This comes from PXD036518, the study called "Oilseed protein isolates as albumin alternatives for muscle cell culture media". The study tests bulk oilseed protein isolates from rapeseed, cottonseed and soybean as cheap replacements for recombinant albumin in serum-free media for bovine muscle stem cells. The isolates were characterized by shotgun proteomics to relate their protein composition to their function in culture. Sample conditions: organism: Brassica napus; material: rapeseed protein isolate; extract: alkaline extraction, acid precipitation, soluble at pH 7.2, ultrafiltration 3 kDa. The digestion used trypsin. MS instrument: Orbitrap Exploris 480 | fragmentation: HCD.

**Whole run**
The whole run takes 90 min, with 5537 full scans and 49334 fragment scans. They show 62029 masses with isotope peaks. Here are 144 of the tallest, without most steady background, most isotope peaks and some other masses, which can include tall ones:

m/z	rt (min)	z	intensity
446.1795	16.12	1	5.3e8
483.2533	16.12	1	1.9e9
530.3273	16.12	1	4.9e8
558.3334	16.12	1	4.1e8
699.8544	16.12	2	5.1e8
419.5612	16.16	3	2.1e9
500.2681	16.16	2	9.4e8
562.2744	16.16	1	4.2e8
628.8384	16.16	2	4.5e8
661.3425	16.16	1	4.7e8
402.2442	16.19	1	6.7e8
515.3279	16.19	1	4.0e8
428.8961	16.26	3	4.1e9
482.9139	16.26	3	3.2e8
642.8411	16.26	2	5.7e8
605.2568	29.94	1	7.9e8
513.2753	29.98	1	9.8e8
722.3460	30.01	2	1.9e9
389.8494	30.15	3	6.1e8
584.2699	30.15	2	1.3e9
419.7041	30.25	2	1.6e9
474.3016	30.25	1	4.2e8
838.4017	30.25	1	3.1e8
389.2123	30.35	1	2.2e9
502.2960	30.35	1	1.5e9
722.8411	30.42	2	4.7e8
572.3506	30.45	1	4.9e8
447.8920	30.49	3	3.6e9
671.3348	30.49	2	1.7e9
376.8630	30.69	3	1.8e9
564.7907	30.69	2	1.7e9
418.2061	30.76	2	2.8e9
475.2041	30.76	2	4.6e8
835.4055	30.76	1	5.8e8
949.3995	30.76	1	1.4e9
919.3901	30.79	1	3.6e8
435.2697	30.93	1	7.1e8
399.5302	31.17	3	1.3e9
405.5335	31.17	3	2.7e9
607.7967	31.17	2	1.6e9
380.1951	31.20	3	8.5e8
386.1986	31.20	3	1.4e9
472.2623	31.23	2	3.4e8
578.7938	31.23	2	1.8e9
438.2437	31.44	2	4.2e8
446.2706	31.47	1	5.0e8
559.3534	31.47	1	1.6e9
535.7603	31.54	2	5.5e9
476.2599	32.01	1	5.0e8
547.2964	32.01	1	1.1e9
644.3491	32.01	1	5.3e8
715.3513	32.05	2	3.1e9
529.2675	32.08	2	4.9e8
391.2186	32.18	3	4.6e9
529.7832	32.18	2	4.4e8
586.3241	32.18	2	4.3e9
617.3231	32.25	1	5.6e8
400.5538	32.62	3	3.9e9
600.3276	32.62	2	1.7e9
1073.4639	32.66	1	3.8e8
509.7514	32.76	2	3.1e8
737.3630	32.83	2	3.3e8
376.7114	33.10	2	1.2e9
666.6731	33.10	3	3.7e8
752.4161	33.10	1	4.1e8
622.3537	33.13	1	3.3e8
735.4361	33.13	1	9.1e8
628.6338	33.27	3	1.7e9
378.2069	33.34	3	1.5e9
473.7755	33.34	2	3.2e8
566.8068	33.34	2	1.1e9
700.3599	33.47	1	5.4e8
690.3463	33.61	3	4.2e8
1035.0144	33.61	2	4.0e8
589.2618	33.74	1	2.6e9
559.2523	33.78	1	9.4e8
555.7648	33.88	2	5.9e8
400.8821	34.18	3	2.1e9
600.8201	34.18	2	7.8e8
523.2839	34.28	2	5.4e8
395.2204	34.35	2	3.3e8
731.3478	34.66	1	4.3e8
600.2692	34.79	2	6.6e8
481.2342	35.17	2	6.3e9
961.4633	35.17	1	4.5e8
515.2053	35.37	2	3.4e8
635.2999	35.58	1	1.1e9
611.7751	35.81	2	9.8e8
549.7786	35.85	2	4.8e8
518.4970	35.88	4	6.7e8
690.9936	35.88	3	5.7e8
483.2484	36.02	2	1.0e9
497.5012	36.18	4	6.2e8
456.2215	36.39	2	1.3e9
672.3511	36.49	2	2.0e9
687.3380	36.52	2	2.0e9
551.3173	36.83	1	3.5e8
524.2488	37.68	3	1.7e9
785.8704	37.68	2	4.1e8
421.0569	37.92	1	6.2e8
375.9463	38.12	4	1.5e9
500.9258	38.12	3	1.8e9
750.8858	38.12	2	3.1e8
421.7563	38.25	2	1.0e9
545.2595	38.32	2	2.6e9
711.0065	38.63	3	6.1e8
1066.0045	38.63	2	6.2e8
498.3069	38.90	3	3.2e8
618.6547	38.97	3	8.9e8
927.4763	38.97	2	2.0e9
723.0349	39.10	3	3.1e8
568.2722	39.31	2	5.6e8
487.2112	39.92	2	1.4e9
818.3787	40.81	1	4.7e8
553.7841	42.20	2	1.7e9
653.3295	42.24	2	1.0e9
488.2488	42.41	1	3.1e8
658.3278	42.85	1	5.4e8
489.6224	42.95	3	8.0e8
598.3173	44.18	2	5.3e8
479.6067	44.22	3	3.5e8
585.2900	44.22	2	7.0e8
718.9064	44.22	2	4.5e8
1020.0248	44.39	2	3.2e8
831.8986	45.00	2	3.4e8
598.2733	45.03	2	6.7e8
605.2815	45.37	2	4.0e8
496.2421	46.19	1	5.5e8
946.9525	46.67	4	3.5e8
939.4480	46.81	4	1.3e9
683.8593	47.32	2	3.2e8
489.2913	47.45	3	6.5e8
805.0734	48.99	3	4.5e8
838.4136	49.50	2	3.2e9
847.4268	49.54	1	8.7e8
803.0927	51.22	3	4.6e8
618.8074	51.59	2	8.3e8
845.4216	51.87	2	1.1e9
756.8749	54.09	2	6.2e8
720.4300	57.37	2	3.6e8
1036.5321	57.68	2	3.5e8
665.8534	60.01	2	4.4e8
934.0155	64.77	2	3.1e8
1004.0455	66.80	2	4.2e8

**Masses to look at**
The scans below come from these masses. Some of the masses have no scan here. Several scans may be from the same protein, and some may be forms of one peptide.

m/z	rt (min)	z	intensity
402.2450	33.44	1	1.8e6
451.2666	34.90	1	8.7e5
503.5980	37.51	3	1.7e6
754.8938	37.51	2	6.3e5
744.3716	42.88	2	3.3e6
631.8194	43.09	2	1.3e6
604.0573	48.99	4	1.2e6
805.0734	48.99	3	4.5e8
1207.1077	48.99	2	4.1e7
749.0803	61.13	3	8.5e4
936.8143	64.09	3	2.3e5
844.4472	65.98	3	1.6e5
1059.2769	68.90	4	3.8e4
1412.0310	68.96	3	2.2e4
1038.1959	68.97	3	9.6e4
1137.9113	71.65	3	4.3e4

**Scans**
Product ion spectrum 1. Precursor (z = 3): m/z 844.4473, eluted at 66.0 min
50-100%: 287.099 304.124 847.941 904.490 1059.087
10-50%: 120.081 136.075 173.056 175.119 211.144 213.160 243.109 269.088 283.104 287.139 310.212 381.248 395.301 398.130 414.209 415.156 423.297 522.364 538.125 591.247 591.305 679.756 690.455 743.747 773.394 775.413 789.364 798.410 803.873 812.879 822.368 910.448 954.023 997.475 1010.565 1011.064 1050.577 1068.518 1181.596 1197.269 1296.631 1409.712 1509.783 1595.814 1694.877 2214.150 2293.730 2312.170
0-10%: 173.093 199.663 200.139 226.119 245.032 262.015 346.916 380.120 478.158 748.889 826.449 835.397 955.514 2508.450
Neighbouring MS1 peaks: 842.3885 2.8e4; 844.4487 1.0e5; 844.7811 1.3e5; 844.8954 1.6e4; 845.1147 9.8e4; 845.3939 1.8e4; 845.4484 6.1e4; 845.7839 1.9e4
Best candidate: DGNQPLVIVSVLDLASHQNQLDR (99%)
Annotation: {"173.056": "b(2)+", "175.119": "y(1)+", "211.144": "PL internal", "213.160": "LV internal", "226.119": "QP internal", "243.109": "NQ internal", "269.088": "b(3)-H2O+", "287.099": "b(3)+", "310.212": "PLV internal", "398.130": "b(4)-NH3+", "415.156": "b(4)+", "423.297": "PLVI internal", "522.364": "PLVIV internal", "591.305": "y(10)++", "773.394": "y(6)+", "798.410": "y(14)++", "847.941": "y(15)++", "904.490": "y(16)++", "910.448": "y(7)+", "954.023": "y(17)++", "997.475": "y(8)+", "1010.565": "y(18)++", "1011.064": "y(18)++ isotope", "1050.577": "y(19)-NH3++", "1059.087": "y(19)++", "1068.518": "y(9)+", "1181.596": "y(10)+", "1296.631": "y(11)+", "1409.712": "y(12)+", "1595.814": "y(14)+", "1694.877": "y(15)+"}

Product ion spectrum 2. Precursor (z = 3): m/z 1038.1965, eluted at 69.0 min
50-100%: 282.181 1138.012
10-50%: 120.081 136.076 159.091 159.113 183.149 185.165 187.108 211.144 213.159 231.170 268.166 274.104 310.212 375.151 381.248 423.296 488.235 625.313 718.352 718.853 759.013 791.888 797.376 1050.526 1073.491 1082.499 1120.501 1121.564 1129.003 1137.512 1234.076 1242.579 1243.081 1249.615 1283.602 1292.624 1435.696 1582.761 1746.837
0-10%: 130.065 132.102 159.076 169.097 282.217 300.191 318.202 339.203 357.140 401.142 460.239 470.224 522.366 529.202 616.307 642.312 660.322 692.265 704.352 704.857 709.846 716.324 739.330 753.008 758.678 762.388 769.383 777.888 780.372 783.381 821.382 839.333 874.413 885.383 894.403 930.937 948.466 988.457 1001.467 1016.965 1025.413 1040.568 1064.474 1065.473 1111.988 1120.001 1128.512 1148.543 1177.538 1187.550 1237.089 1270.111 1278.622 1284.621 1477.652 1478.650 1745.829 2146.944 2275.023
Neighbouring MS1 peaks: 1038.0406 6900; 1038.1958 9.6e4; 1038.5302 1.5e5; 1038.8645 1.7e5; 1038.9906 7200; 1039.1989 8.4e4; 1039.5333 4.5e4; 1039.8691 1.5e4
Best candidate: TGDTIATHPGVAQWFYNDGNQPLVIVSVL (99%)
Annotation: {"120.081": "imm(F)", "132.102": "y(1)+", "136.076": "imm(Y)", "159.076": "b(2)+", "159.091": "imm(W)", "213.159": "y(2)-H2O+", "231.170": "y(2)+", "274.104": "b(3)+", "300.191": "y(3)-H2O+", "310.212": "PLV internal", "318.202": "y(3)+", "339.203": "QPL internal", "357.140": "b(4)-H2O+", "375.151": "b(4)+", "401.142": "NDGN internal", "423.296": "PLVI internal", "460.239": "a(5)+", "470.224": "b(5)-H2O+", "488.235": "b(5)+", "522.366": "PLVIV internal", "616.307": "b(13)-H2O++", "625.313": "b(13)++", "642.312": "b(7)-H2O+", "660.322": "b(7)+", "718.352": "b(14)++", "718.853": "b(14)++ isotope", "769.383": "a(8)+", "791.888": "b(15)++", "797.376": "b(8)+", "1050.526": "b(11)+", "1064.474": "b(20)-H2O++", "1073.491": "b(20)++", "1121.564": "b(12)+", "1128.512": "b(21)-H2O++", "1129.003": "b(21)-NH3++", "1137.512": "b(21)++", "1138.012": "b(21)++ isotope", "1177.538": "b(22)-NH3++", "1234.076": "b(23)-NH3++", "1242.579": "b(23)++", "1243.081": "b(23)++ isotope", "1249.615": "b(13)+", "1283.602": "b(24)-NH3++", "1435.696": "b(14)+", "1582.761": "b(15)+", "1745.829": "b(16)+", "1746.837": "b(16)+ isotope"}

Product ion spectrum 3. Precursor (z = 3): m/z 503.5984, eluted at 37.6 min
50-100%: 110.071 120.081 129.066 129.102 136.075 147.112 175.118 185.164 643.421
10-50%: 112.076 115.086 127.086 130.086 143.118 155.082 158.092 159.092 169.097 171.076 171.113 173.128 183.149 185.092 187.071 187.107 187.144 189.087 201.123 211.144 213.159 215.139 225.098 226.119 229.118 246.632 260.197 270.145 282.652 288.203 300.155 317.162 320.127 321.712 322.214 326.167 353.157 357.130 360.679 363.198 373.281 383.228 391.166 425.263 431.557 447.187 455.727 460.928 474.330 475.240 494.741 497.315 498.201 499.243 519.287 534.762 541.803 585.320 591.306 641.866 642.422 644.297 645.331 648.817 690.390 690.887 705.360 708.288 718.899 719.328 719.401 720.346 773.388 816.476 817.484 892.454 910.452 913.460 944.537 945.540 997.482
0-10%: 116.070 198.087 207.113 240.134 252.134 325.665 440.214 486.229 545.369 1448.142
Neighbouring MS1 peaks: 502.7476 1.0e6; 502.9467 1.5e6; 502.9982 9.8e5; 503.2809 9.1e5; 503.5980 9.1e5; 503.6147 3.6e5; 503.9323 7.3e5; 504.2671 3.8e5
Compared with scan 1, the neutral mass is about 1022.55 Da lighter. Shared peaks include scan 1's y(1)+, y(6)+, y(7)+, y(8)+ and y(10)++.
Best candidate: VLDLASHQNQLDR (99%)
Annotation: {"110.071": "imm(H)", "158.092": "y(1)-NH3+", "175.118": "y(1)+", "185.164": "a(2)+", "213.159": "b(2)+", "300.155": "DLA internal", "353.157": "SHQ internal", "455.727": "y(7)++", "499.243": "y(8)++", "534.762": "y(9)++", "591.306": "y(10)++", "645.331": "y(5)+", "648.817": "y(11)++", "705.360": "y(12)++", "773.388": "y(6)+", "910.452": "y(7)+", "997.482": "y(8)+"}

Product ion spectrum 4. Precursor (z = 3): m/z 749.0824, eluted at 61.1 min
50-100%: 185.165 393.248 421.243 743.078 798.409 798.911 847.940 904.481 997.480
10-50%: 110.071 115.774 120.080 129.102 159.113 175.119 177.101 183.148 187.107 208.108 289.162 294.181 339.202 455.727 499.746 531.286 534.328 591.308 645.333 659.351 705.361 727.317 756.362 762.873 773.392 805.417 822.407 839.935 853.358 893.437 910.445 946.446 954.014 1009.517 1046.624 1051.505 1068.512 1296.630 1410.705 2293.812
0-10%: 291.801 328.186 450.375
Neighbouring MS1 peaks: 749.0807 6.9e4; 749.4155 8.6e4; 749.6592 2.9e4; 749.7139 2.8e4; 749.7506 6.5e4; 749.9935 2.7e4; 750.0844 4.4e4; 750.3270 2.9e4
Compared with scan 1, this peptide measures about 286.09 Da lighter. The peaks in common include that scan's y(8)+, y(9)+, y(10)++, y(11)+, y(14)++, y(15)++, y(16)++ and y(17)++.
Best candidate: QPLVIVSVLDLASHQNQLDR (99%)
Annotation: {"110.071": "imm(H)", "159.113": "VS-CO internal", "175.119": "y(1)+", "187.107": "VS internal", "208.108": "b(2)-H2O+", "328.186": "VLD internal", "339.202": "b(3)+", "421.243": "b(4)-NH3+", "455.727": "y(7)++", "531.286": "y(4)+", "534.328": "b(5)-NH3+", "591.308": "y(10)++", "645.333": "y(5)+", "705.361": "y(12)++", "743.078": "prec-H2O+++", "756.362": "y(6)-NH3+", "773.392": "y(6)+", "798.409": "y(14)++", "798.911": "y(14)++ isotope", "847.940": "y(15)++", "893.437": "y(7)-NH3+", "904.481": "y(16)++", "910.445": "y(7)+", "954.014": "y(17)++", "997.480": "y(8)+", "1046.624": "b(10)-H2O+", "1051.505": "y(9)-NH3+", "1068.512": "y(9)+", "1296.630": "y(11)+"}

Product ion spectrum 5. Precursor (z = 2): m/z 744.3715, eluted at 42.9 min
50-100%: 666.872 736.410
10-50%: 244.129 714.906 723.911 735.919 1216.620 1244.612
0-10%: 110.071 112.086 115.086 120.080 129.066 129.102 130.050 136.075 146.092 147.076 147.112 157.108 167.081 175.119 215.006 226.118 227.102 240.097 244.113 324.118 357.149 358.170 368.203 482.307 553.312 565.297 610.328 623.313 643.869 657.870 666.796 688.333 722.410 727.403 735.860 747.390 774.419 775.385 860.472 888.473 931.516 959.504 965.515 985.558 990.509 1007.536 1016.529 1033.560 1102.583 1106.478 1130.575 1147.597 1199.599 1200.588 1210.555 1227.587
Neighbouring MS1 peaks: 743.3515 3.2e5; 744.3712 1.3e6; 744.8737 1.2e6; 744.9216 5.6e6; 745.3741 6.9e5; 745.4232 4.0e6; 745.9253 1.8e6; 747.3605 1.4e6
Best candidate: NPRPFYLAGNNPQ (99%)
Annotation: {"112.086": "imm(R-NH3)", "120.080": "imm(F)", "129.066": "y(1)-H2O+", "130.050": "y(1)-NH3+", "136.075": "imm(Y)", "147.076": "y(1)+", "226.118": "y(2)-H2O+", "227.102": "y(2)-NH3+", "244.129": "y(2)+", "357.149": "AGNN internal", "358.170": "y(3)+", "368.203": "b(3)+", "735.860": "prec-NH3++", "747.390": "a(6)+", "775.385": "b(6)+", "860.472": "a(7)+", "888.473": "b(7)+", "931.516": "a(8)+", "959.504": "b(8)+", "1016.529": "b(9)+", "1102.583": "a(10)+", "1130.575": "b(10)+", "1216.620": "a(11)+", "1227.587": "b(11)-NH3+", "1244.612": "b(11)+"}

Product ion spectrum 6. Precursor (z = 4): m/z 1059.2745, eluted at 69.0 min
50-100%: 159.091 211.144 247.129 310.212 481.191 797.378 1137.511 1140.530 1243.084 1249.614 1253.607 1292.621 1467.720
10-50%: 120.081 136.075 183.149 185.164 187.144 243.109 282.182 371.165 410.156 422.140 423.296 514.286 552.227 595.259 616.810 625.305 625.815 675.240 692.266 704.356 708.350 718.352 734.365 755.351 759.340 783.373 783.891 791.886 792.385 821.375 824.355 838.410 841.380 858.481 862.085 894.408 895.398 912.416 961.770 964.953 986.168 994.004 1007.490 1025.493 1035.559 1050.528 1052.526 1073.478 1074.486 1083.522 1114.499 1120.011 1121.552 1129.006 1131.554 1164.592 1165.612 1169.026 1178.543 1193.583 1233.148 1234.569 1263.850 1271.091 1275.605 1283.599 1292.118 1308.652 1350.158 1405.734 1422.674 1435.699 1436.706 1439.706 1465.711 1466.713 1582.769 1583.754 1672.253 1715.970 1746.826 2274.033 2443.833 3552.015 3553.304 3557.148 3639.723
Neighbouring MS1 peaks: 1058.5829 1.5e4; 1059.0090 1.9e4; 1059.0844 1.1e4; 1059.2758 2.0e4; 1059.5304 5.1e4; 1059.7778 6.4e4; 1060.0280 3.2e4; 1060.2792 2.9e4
Compared with scan 2, this peptide measures about 1121.50 Da heavier. Recurring here: that scan's b(13)+, b(13)++, b(14)+, b(14)++, b(15)+, b(15)++, b(20)++ and b(21)++. Moved by the same mass: scan 2's y(1)+ to 1253.607 (y(11)+ here), y(3)+ to 1439.706 (y(13)+ here).
Best candidate: TGDTIATHPGVAQWFYNDGNQPLVIVSVLDLASHQNQLD (90%)
Annotation: {"120.081": "imm(F)", "136.075": "imm(Y)", "159.091": "imm(W)", "183.149": "PL-CO internal", "211.144": "PL internal", "243.109": "NQ internal", "247.129": "y(2)+", "310.212": "PLV internal", "371.165": "QNQ internal", "423.296": "PLVI internal", "625.305": "b(13)++", "718.352": "b(14)++", "783.373": "b(15)-NH3++", "791.886": "b(15)++", "797.378": "b(8)+", "824.355": "y(7)-NH3+", "841.380": "y(7)+", "894.408": "y(8)-H2O+", "895.398": "y(8)-NH3+", "912.416": "y(8)+", "1007.490": "y(9)-H2O+", "1025.493": "y(9)+", "1050.528": "b(11)+", "1073.478": "b(20)++", "1121.552": "b(12)+", "1129.006": "b(21)-NH3++", "1137.511": "b(21)++", "1140.530": "y(10)+", "1249.614": "b(13)+", "1253.607": "y(11)+", "1283.599": "b(24)-NH3++", "1292.118": "b(24)++", "1292.621": "b(24)++ isotope", "1422.674": "y(13)-NH3+", "1435.699": "b(14)+", "1436.706": "b(14)+ isotope", "1439.706": "y(13)+", "1582.769": "b(15)+", "2274.033": "b(21)+"}

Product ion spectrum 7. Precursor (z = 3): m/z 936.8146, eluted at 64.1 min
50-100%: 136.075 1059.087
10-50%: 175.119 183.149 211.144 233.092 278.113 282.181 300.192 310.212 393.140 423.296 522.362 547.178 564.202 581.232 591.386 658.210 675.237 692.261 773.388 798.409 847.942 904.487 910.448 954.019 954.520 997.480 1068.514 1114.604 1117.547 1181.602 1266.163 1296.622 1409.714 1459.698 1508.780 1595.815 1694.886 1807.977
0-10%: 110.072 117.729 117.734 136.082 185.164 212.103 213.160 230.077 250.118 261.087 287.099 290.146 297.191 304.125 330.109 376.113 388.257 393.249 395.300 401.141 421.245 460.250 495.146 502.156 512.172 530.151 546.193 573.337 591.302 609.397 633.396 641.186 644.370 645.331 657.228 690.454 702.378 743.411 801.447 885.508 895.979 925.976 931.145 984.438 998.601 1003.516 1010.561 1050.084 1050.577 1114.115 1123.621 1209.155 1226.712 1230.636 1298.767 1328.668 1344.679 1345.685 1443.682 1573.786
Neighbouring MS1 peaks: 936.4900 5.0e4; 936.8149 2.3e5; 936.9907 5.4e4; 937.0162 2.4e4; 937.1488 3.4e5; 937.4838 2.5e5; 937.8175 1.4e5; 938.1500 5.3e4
Against scan 1, this peptide measures about 277.10 Da heavier. Shared peaks include that scan's y(14)+, y(14)++, y(15)+, y(15)++, y(16)++, y(17)++, y(18)++ and y(19)++. Shifted by that mass: scan 1's b(3)+ to 564.202 (b(5)+ here), b(4)+ to 692.261 (b(6)+ here).
Best candidate: YNDGNQPLVIVSVLDLASHQNQLDR (99%)
Annotation: {"110.072": "imm(H)", "136.075": "imm(Y)", "175.119": "y(1)+", "183.149": "PL-CO internal", "185.164": "LV-CO internal", "211.144": "PL internal", "213.160": "LV internal", "230.077": "ND internal", "250.118": "a(2)+", "261.087": "b(2)-NH3+", "278.113": "b(2)+", "282.181": "IVS-H2O internal", "287.099": "NDG internal", "290.146": "y(2)+", "300.192": "IVS internal", "310.212": "PLV internal", "376.113": "b(3)-NH3+", "393.140": "b(3)+", "401.141": "NDGN internal", "423.296": "PLVI internal", "522.362": "PLVIV internal", "546.193": "b(5)-H2O+", "547.178": "b(5)-NH3+", "564.202": "b(5)+", "591.302": "y(10)++", "609.397": "PLVIVS internal", "645.331": "y(5)+", "675.237": "b(6)-NH3+", "692.261": "b(6)+", "773.388": "y(6)+", "798.409": "y(14)++", "847.942": "y(15)++", "895.979": "y(16)-NH3++", "904.487": "y(16)++", "910.448": "y(7)+", "931.145": "prec-NH3+++", "954.019": "y(17)++", "954.520": "y(17)++ isotope", "984.438": "b(9)-NH3+", "997.480": "y(8)+", "1010.561": "y(18)++", "1050.084": "y(19)-H2O++", "1050.577": "y(19)-NH3++", "1059.087": "y(19)++", "1068.514": "y(9)+", "1114.115": "y(20)-H2O++", "1114.604": "y(20)-NH3++", "1181.602": "y(10)+", "1266.163": "y(23)++", "1296.622": "y(11)+", "1409.714": "y(12)+", "1508.780": "y(13)+", "1595.815": "y(14)+", "1694.886": "y(15)+", "1807.977": "y(16)+"}

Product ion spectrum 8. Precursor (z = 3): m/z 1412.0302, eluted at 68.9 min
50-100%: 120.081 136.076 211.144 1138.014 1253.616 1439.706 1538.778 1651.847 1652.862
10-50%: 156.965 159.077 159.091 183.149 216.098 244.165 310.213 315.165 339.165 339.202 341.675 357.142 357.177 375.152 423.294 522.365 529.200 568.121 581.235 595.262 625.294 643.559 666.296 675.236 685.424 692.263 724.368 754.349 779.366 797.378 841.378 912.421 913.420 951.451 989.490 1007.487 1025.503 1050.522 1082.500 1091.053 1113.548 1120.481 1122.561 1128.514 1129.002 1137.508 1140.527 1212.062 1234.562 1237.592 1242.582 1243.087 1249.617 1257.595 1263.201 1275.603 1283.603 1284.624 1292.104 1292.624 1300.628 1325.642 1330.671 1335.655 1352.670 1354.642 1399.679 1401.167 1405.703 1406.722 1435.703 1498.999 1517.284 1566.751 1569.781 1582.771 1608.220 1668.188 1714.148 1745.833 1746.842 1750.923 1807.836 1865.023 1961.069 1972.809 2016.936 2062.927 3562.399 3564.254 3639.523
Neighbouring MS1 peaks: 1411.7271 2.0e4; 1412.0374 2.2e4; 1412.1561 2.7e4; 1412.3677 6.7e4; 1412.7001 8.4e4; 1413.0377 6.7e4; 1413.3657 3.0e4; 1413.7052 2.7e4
Same neutral mass as scan 6, at another charge and at about the same time. The peaks in common include scan 6's b(21)++, b(24)++, y(7)+, y(8)+, y(9)+, y(10)+, y(11)+ and y(13)+.
Best candidate: TGDTIATHPGVAQWFYNDGNQPLVIVSVLDLASHQNQLD (99%)
Annotation: {"120.081": "imm(F)", "136.076": "imm(Y)", "159.077": "b(2)+", "159.091": "imm(W)", "183.149": "PL-CO internal", "211.144": "PL internal", "310.213": "PLV internal", "339.202": "QPL internal", "357.142": "b(4)-H2O+", "357.177": "y(3)-H2O+", "375.152": "b(4)+", "423.294": "PLVI internal", "522.365": "PLVIV internal", "754.349": "y(6)+", "779.366": "b(8)-H2O+", "797.378": "b(8)+", "841.378": "y(7)+", "912.421": "y(8)+", "951.451": "b(10)+", "1007.487": "y(9)-H2O+", "1025.503": "y(9)+", "1050.522": "b(11)+", "1128.514": "b(21)-H2O++", "1129.002": "b(21)-NH3++", "1137.508": "b(21)++", "1138.014": "b(21)++ isotope", "1140.527": "y(10)+", "1242.582": "b(23)++", "1243.087": "b(23)++ isotope", "1249.617": "b(13)+", "1253.616": "y(11)+", "1283.603": "b(24)-NH3++", "1292.104": "b(24)++", "1335.655": "y(12)-NH3+", "1352.670": "y(12)+", "1435.703": "b(14)+", "1439.706": "y(13)+", "1538.778": "y(14)+", "1582.771": "b(15)+", "1651.847": "y(15)+", "1652.862": "y(15)+ isotope", "1745.833": "b(16)+", "1746.842": "b(16)+ isotope", "1750.923": "y(16)+", "1961.069": "y(18)+"}

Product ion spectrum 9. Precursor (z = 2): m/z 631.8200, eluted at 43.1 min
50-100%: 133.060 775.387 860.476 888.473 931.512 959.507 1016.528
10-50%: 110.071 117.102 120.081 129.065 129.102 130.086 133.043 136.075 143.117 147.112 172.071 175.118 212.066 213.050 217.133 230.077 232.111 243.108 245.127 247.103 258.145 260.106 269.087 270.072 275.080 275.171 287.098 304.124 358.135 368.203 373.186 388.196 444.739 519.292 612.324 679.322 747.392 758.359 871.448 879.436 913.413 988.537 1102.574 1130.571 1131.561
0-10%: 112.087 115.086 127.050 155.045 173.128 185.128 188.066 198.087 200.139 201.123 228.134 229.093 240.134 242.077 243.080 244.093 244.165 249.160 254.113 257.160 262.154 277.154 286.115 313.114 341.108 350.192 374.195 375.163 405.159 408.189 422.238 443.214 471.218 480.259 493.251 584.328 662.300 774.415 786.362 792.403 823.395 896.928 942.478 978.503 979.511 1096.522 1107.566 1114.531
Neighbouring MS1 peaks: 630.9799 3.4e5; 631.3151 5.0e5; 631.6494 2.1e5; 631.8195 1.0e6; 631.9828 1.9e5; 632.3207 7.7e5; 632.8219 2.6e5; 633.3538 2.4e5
Relative to scan 5, this peptide measures about 225.10 Da lighter. Recurring here: scan 5's b(3)+, b(6)+, b(7)+, b(8)+, b(9)+ and b(10)+.
Best candidate: NPRPFYLAGNN (99%)
Annotation: {"112.087": "imm(R-NH3)", "120.081": "imm(F)", "129.065": "AG internal", "133.060": "y(1)+", "136.075": "imm(Y)", "172.071": "GN internal", "185.128": "LA internal", "217.133": "PF-CO internal", "229.093": "y(2)-H2O+", "230.077": "y(2)-NH3+", "243.108": "AGN internal", "245.127": "PF internal", "247.103": "y(2)+", "249.160": "YL-CO internal", "277.154": "YL internal", "286.115": "y(3)-H2O+", "287.098": "y(3)-NH3+", "304.124": "y(3)+", "350.192": "b(3)-H2O+", "358.135": "y(4)-NH3+", "368.203": "b(3)+", "375.163": "y(4)+", "388.196": "b(6)++", "408.189": "PFY internal", "444.739": "b(7)++", "471.218": "y(5)-NH3+", "480.259": "b(8)++", "584.328": "a(5)+", "612.324": "b(5)+", "747.392": "a(6)+", "758.359": "b(6)-NH3+", "775.387": "b(6)+", "860.476": "a(7)+", "871.448": "b(7)-NH3+", "888.473": "b(7)+", "931.512": "a(8)+", "942.478": "b(8)-NH3+", "959.507": "b(8)+", "988.537": "a(9)+", "1016.528": "b(9)+", "1102.574": "a(10)+", "1130.571": "b(10)+", "1131.561": "y(10)-NH3+"}

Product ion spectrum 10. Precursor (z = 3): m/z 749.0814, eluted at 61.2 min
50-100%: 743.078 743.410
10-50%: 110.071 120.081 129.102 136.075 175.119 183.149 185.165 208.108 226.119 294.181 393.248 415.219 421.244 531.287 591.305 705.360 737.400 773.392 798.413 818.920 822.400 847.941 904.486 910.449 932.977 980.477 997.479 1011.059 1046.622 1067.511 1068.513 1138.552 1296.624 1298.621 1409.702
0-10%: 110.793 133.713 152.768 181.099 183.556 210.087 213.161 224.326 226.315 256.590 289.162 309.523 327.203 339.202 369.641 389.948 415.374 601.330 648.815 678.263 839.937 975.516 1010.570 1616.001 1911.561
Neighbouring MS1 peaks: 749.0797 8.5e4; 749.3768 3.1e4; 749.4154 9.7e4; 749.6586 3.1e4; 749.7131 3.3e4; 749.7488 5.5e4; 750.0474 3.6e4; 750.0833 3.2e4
The same precursor as scan 4 and at about the same time. Shared peaks include scan 4's y(8)+, y(9)+, y(10)++, y(11)+, y(12)++, y(14)++, y(15)++ and y(16)++.
Best candidate: QPLVIVSVLDLASHQNQLDR (99%)
Annotation: {"110.071": "imm(H)", "175.119": "y(1)+", "185.165": "LV-CO internal", "208.108": "b(2)-H2O+", "213.161": "LV internal", "226.119": "b(2)+", "339.202": "b(3)+", "415.219": "SVLD internal", "421.244": "b(4)-NH3+", "531.287": "y(4)+", "591.305": "y(10)++", "648.815": "y(11)++", "705.360": "y(12)++", "743.078": "prec-H2O+++", "743.410": "prec-NH3+++", "773.392": "y(6)+", "798.413": "y(14)++", "847.941": "y(15)++", "904.486": "y(16)++", "910.449": "y(7)+", "997.479": "y(8)+", "1010.570": "y(18)++", "1046.622": "b(10)-H2O+", "1068.513": "y(9)+", "1296.624": "y(11)+", "1409.702": "y(12)+"}

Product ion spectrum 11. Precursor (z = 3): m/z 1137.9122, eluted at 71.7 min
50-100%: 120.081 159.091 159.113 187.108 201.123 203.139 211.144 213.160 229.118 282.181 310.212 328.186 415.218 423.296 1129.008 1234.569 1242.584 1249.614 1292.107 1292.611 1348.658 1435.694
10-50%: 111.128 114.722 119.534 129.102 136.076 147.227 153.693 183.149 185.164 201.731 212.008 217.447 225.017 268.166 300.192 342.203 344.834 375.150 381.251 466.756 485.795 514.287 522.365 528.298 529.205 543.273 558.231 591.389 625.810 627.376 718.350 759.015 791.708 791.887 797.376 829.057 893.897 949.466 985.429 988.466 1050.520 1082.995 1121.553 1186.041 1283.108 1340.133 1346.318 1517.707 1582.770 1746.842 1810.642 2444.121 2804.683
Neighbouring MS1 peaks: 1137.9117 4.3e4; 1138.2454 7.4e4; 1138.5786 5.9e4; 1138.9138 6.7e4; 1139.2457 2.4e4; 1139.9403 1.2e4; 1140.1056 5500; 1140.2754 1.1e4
Relative to scan 2, this peptide measures about 299.15 Da heavier. The peaks in common include that scan's b(11)+, b(12)+, b(13)+, b(14)+, b(14)++, b(15)+, b(15)++ and b(23)++.
Best candidate: TGDTIATHPGVAQWFYNDGNQPLVIVSVLDLA (90%)
Annotation: {"120.081": "imm(F)", "136.076": "imm(Y)", "159.091": "imm(W)", "203.139": "y(2)+", "282.181": "IVS-H2O internal", "300.192": "IVS internal", "310.212": "PLV internal", "328.186": "VLD internal", "342.203": "LDL internal", "375.150": "b(4)+", "415.218": "SVLD internal", "423.296": "PLVI internal", "522.365": "PLVIV internal", "718.350": "b(14)++", "791.887": "b(15)++", "797.376": "b(8)+", "1050.520": "b(11)+", "1121.553": "b(12)+", "1129.008": "b(21)-NH3++", "1186.041": "b(22)++", "1242.584": "b(23)++", "1249.614": "b(13)+", "1283.108": "b(24)-H2O++", "1292.107": "b(24)++", "1292.611": "b(24)++ isotope", "1340.133": "b(25)-NH3++", "1348.658": "b(25)++", "1435.694": "b(14)+", "1582.770": "b(15)+"}

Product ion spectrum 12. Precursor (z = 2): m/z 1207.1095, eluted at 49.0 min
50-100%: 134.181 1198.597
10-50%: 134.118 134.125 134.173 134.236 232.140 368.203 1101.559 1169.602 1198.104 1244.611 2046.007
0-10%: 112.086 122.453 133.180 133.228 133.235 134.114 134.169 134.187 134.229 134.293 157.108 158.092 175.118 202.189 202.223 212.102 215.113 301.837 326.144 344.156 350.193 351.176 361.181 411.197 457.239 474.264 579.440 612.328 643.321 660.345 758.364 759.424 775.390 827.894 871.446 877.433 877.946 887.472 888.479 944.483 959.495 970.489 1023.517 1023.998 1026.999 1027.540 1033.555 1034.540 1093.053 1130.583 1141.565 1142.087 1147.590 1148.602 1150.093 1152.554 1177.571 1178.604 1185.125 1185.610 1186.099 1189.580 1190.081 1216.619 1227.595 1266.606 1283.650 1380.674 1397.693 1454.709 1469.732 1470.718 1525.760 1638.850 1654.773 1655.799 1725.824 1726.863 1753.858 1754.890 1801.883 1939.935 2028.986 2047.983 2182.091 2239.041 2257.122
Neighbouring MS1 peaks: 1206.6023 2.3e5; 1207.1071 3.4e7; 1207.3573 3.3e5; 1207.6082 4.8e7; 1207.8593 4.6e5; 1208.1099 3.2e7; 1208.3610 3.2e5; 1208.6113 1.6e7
Relative to scan 5, this peptide measures about 925.48 Da heavier. Recurring here: scan 5's b(3)+, b(6)+, b(7)+, b(8)+, b(10)+ and b(11)+. Moved by the same mass: scan 5's y(2)+ to 1169.602 (y(10)+ here), y(3)+ to 1283.650 (y(11)+ here).
Best candidate: NPRPFYLAGNNPQGQVWIEGR (99%)
Annotation: {"112.086": "imm(R-NH3)", "157.108": "y(1)-H2O+", "158.092": "y(1)-NH3+", "175.118": "y(1)+", "212.102": "b(2)+", "215.113": "y(2)-NH3+", "232.140": "y(2)+", "326.144": "NNP internal", "344.156": "y(3)-NH3+", "350.193": "b(3)-H2O+", "351.176": "b(3)-NH3+", "361.181": "y(3)+", "368.203": "b(3)+", "411.197": "PQGQ internal", "457.239": "y(4)-NH3+", "474.264": "y(4)+", "612.328": "b(5)+", "643.321": "y(5)-NH3+", "660.345": "y(5)+", "758.364": "b(6)-NH3+", "759.424": "y(6)+", "775.390": "b(6)+", "827.894": "b(15)++", "871.446": "b(7)-NH3+", "877.433": "b(16)++", "887.472": "y(7)+", "888.479": "b(7)+", "944.483": "y(8)+", "959.495": "b(8)+", "970.489": "b(17)++", "1023.517": "y(18)++", "1093.053": "y(19)-NH3++", "1101.559": "y(19)++", "1130.583": "b(10)+", "1141.565": "y(20)-NH3++", "1150.093": "y(20)++", "1169.602": "y(10)+", "1198.104": "prec-H2O++", "1198.597": "prec-NH3++", "1216.619": "a(11)+", "1227.595": "b(11)-NH3+", "1244.611": "b(11)+", "1266.606": "y(11)-NH3+", "1283.650": "y(11)+", "1380.674": "y(12)-NH3+", "1397.693": "y(12)+", "1454.709": "y(13)+", "1469.732": "b(13)+", "1525.760": "y(14)+", "1638.850": "y(15)+", "1753.858": "b(16)+", "1801.883": "y(16)+", "1939.935": "b(17)+", "2028.986": "y(18)-NH3+", "2046.007": "y(18)+", "2182.091": "b(19)+"}

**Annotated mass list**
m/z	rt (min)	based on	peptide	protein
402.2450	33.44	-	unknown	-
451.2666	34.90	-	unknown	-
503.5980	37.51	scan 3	VLDLASHQNQLDR	CRUA (or a close relative)
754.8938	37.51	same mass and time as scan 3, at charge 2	VLDLASHQNQLDR	CRUA (or a close relative)
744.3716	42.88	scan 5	NPRPFYLAGNNPQ	CRUA (or a close relative)
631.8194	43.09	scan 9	NPRPFYLAGNN	CRUA (or a close relative)
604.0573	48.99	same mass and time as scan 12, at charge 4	NPRPFYLAGNNPQGQVWIEGR	CRUA (or a close relative)
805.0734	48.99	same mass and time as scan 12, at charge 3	NPRPFYLAGNNPQGQVWIEGR	CRUA (or a close relative)
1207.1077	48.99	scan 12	NPRPFYLAGNNPQGQVWIEGR	CRUA (or a close relative)
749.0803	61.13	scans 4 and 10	QPLVIVSVLDLASHQNQLDR	CRUA (or a close relative)
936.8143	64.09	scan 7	YNDGNQPLVIVSVLDLASHQNQLDR	CRUA (or a close relative)
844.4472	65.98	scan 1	DGNQPLVIVSVLDLASHQNQLDR	CRUA (or a close relative)
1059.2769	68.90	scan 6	TGDTIATHPGVAQWFYNDGNQPLVIVSVLDLASHQNQLD	CRUA (or a close relative)
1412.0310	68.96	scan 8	TGDTIATHPGVAQWFYNDGNQPLVIVSVLDLASHQNQLD	CRUA (or a close relative)
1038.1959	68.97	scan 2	TGDTIATHPGVAQWFYNDGNQPLVIVSVL	CRUA (or a close relative)
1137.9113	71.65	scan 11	TGDTIATHPGVAQWFYNDGNQPLVIVSVLDLA	CRUA (or a close relative)

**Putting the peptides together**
- Scans 1, 2, 3, 4, 5, 6, 7, 8, 9, 10, 11 and 12: 10 peptides of Cruciferin (CRUA, P11090). These scans cover residues 173-233 of its 488 residues. Each could also come from a close relative.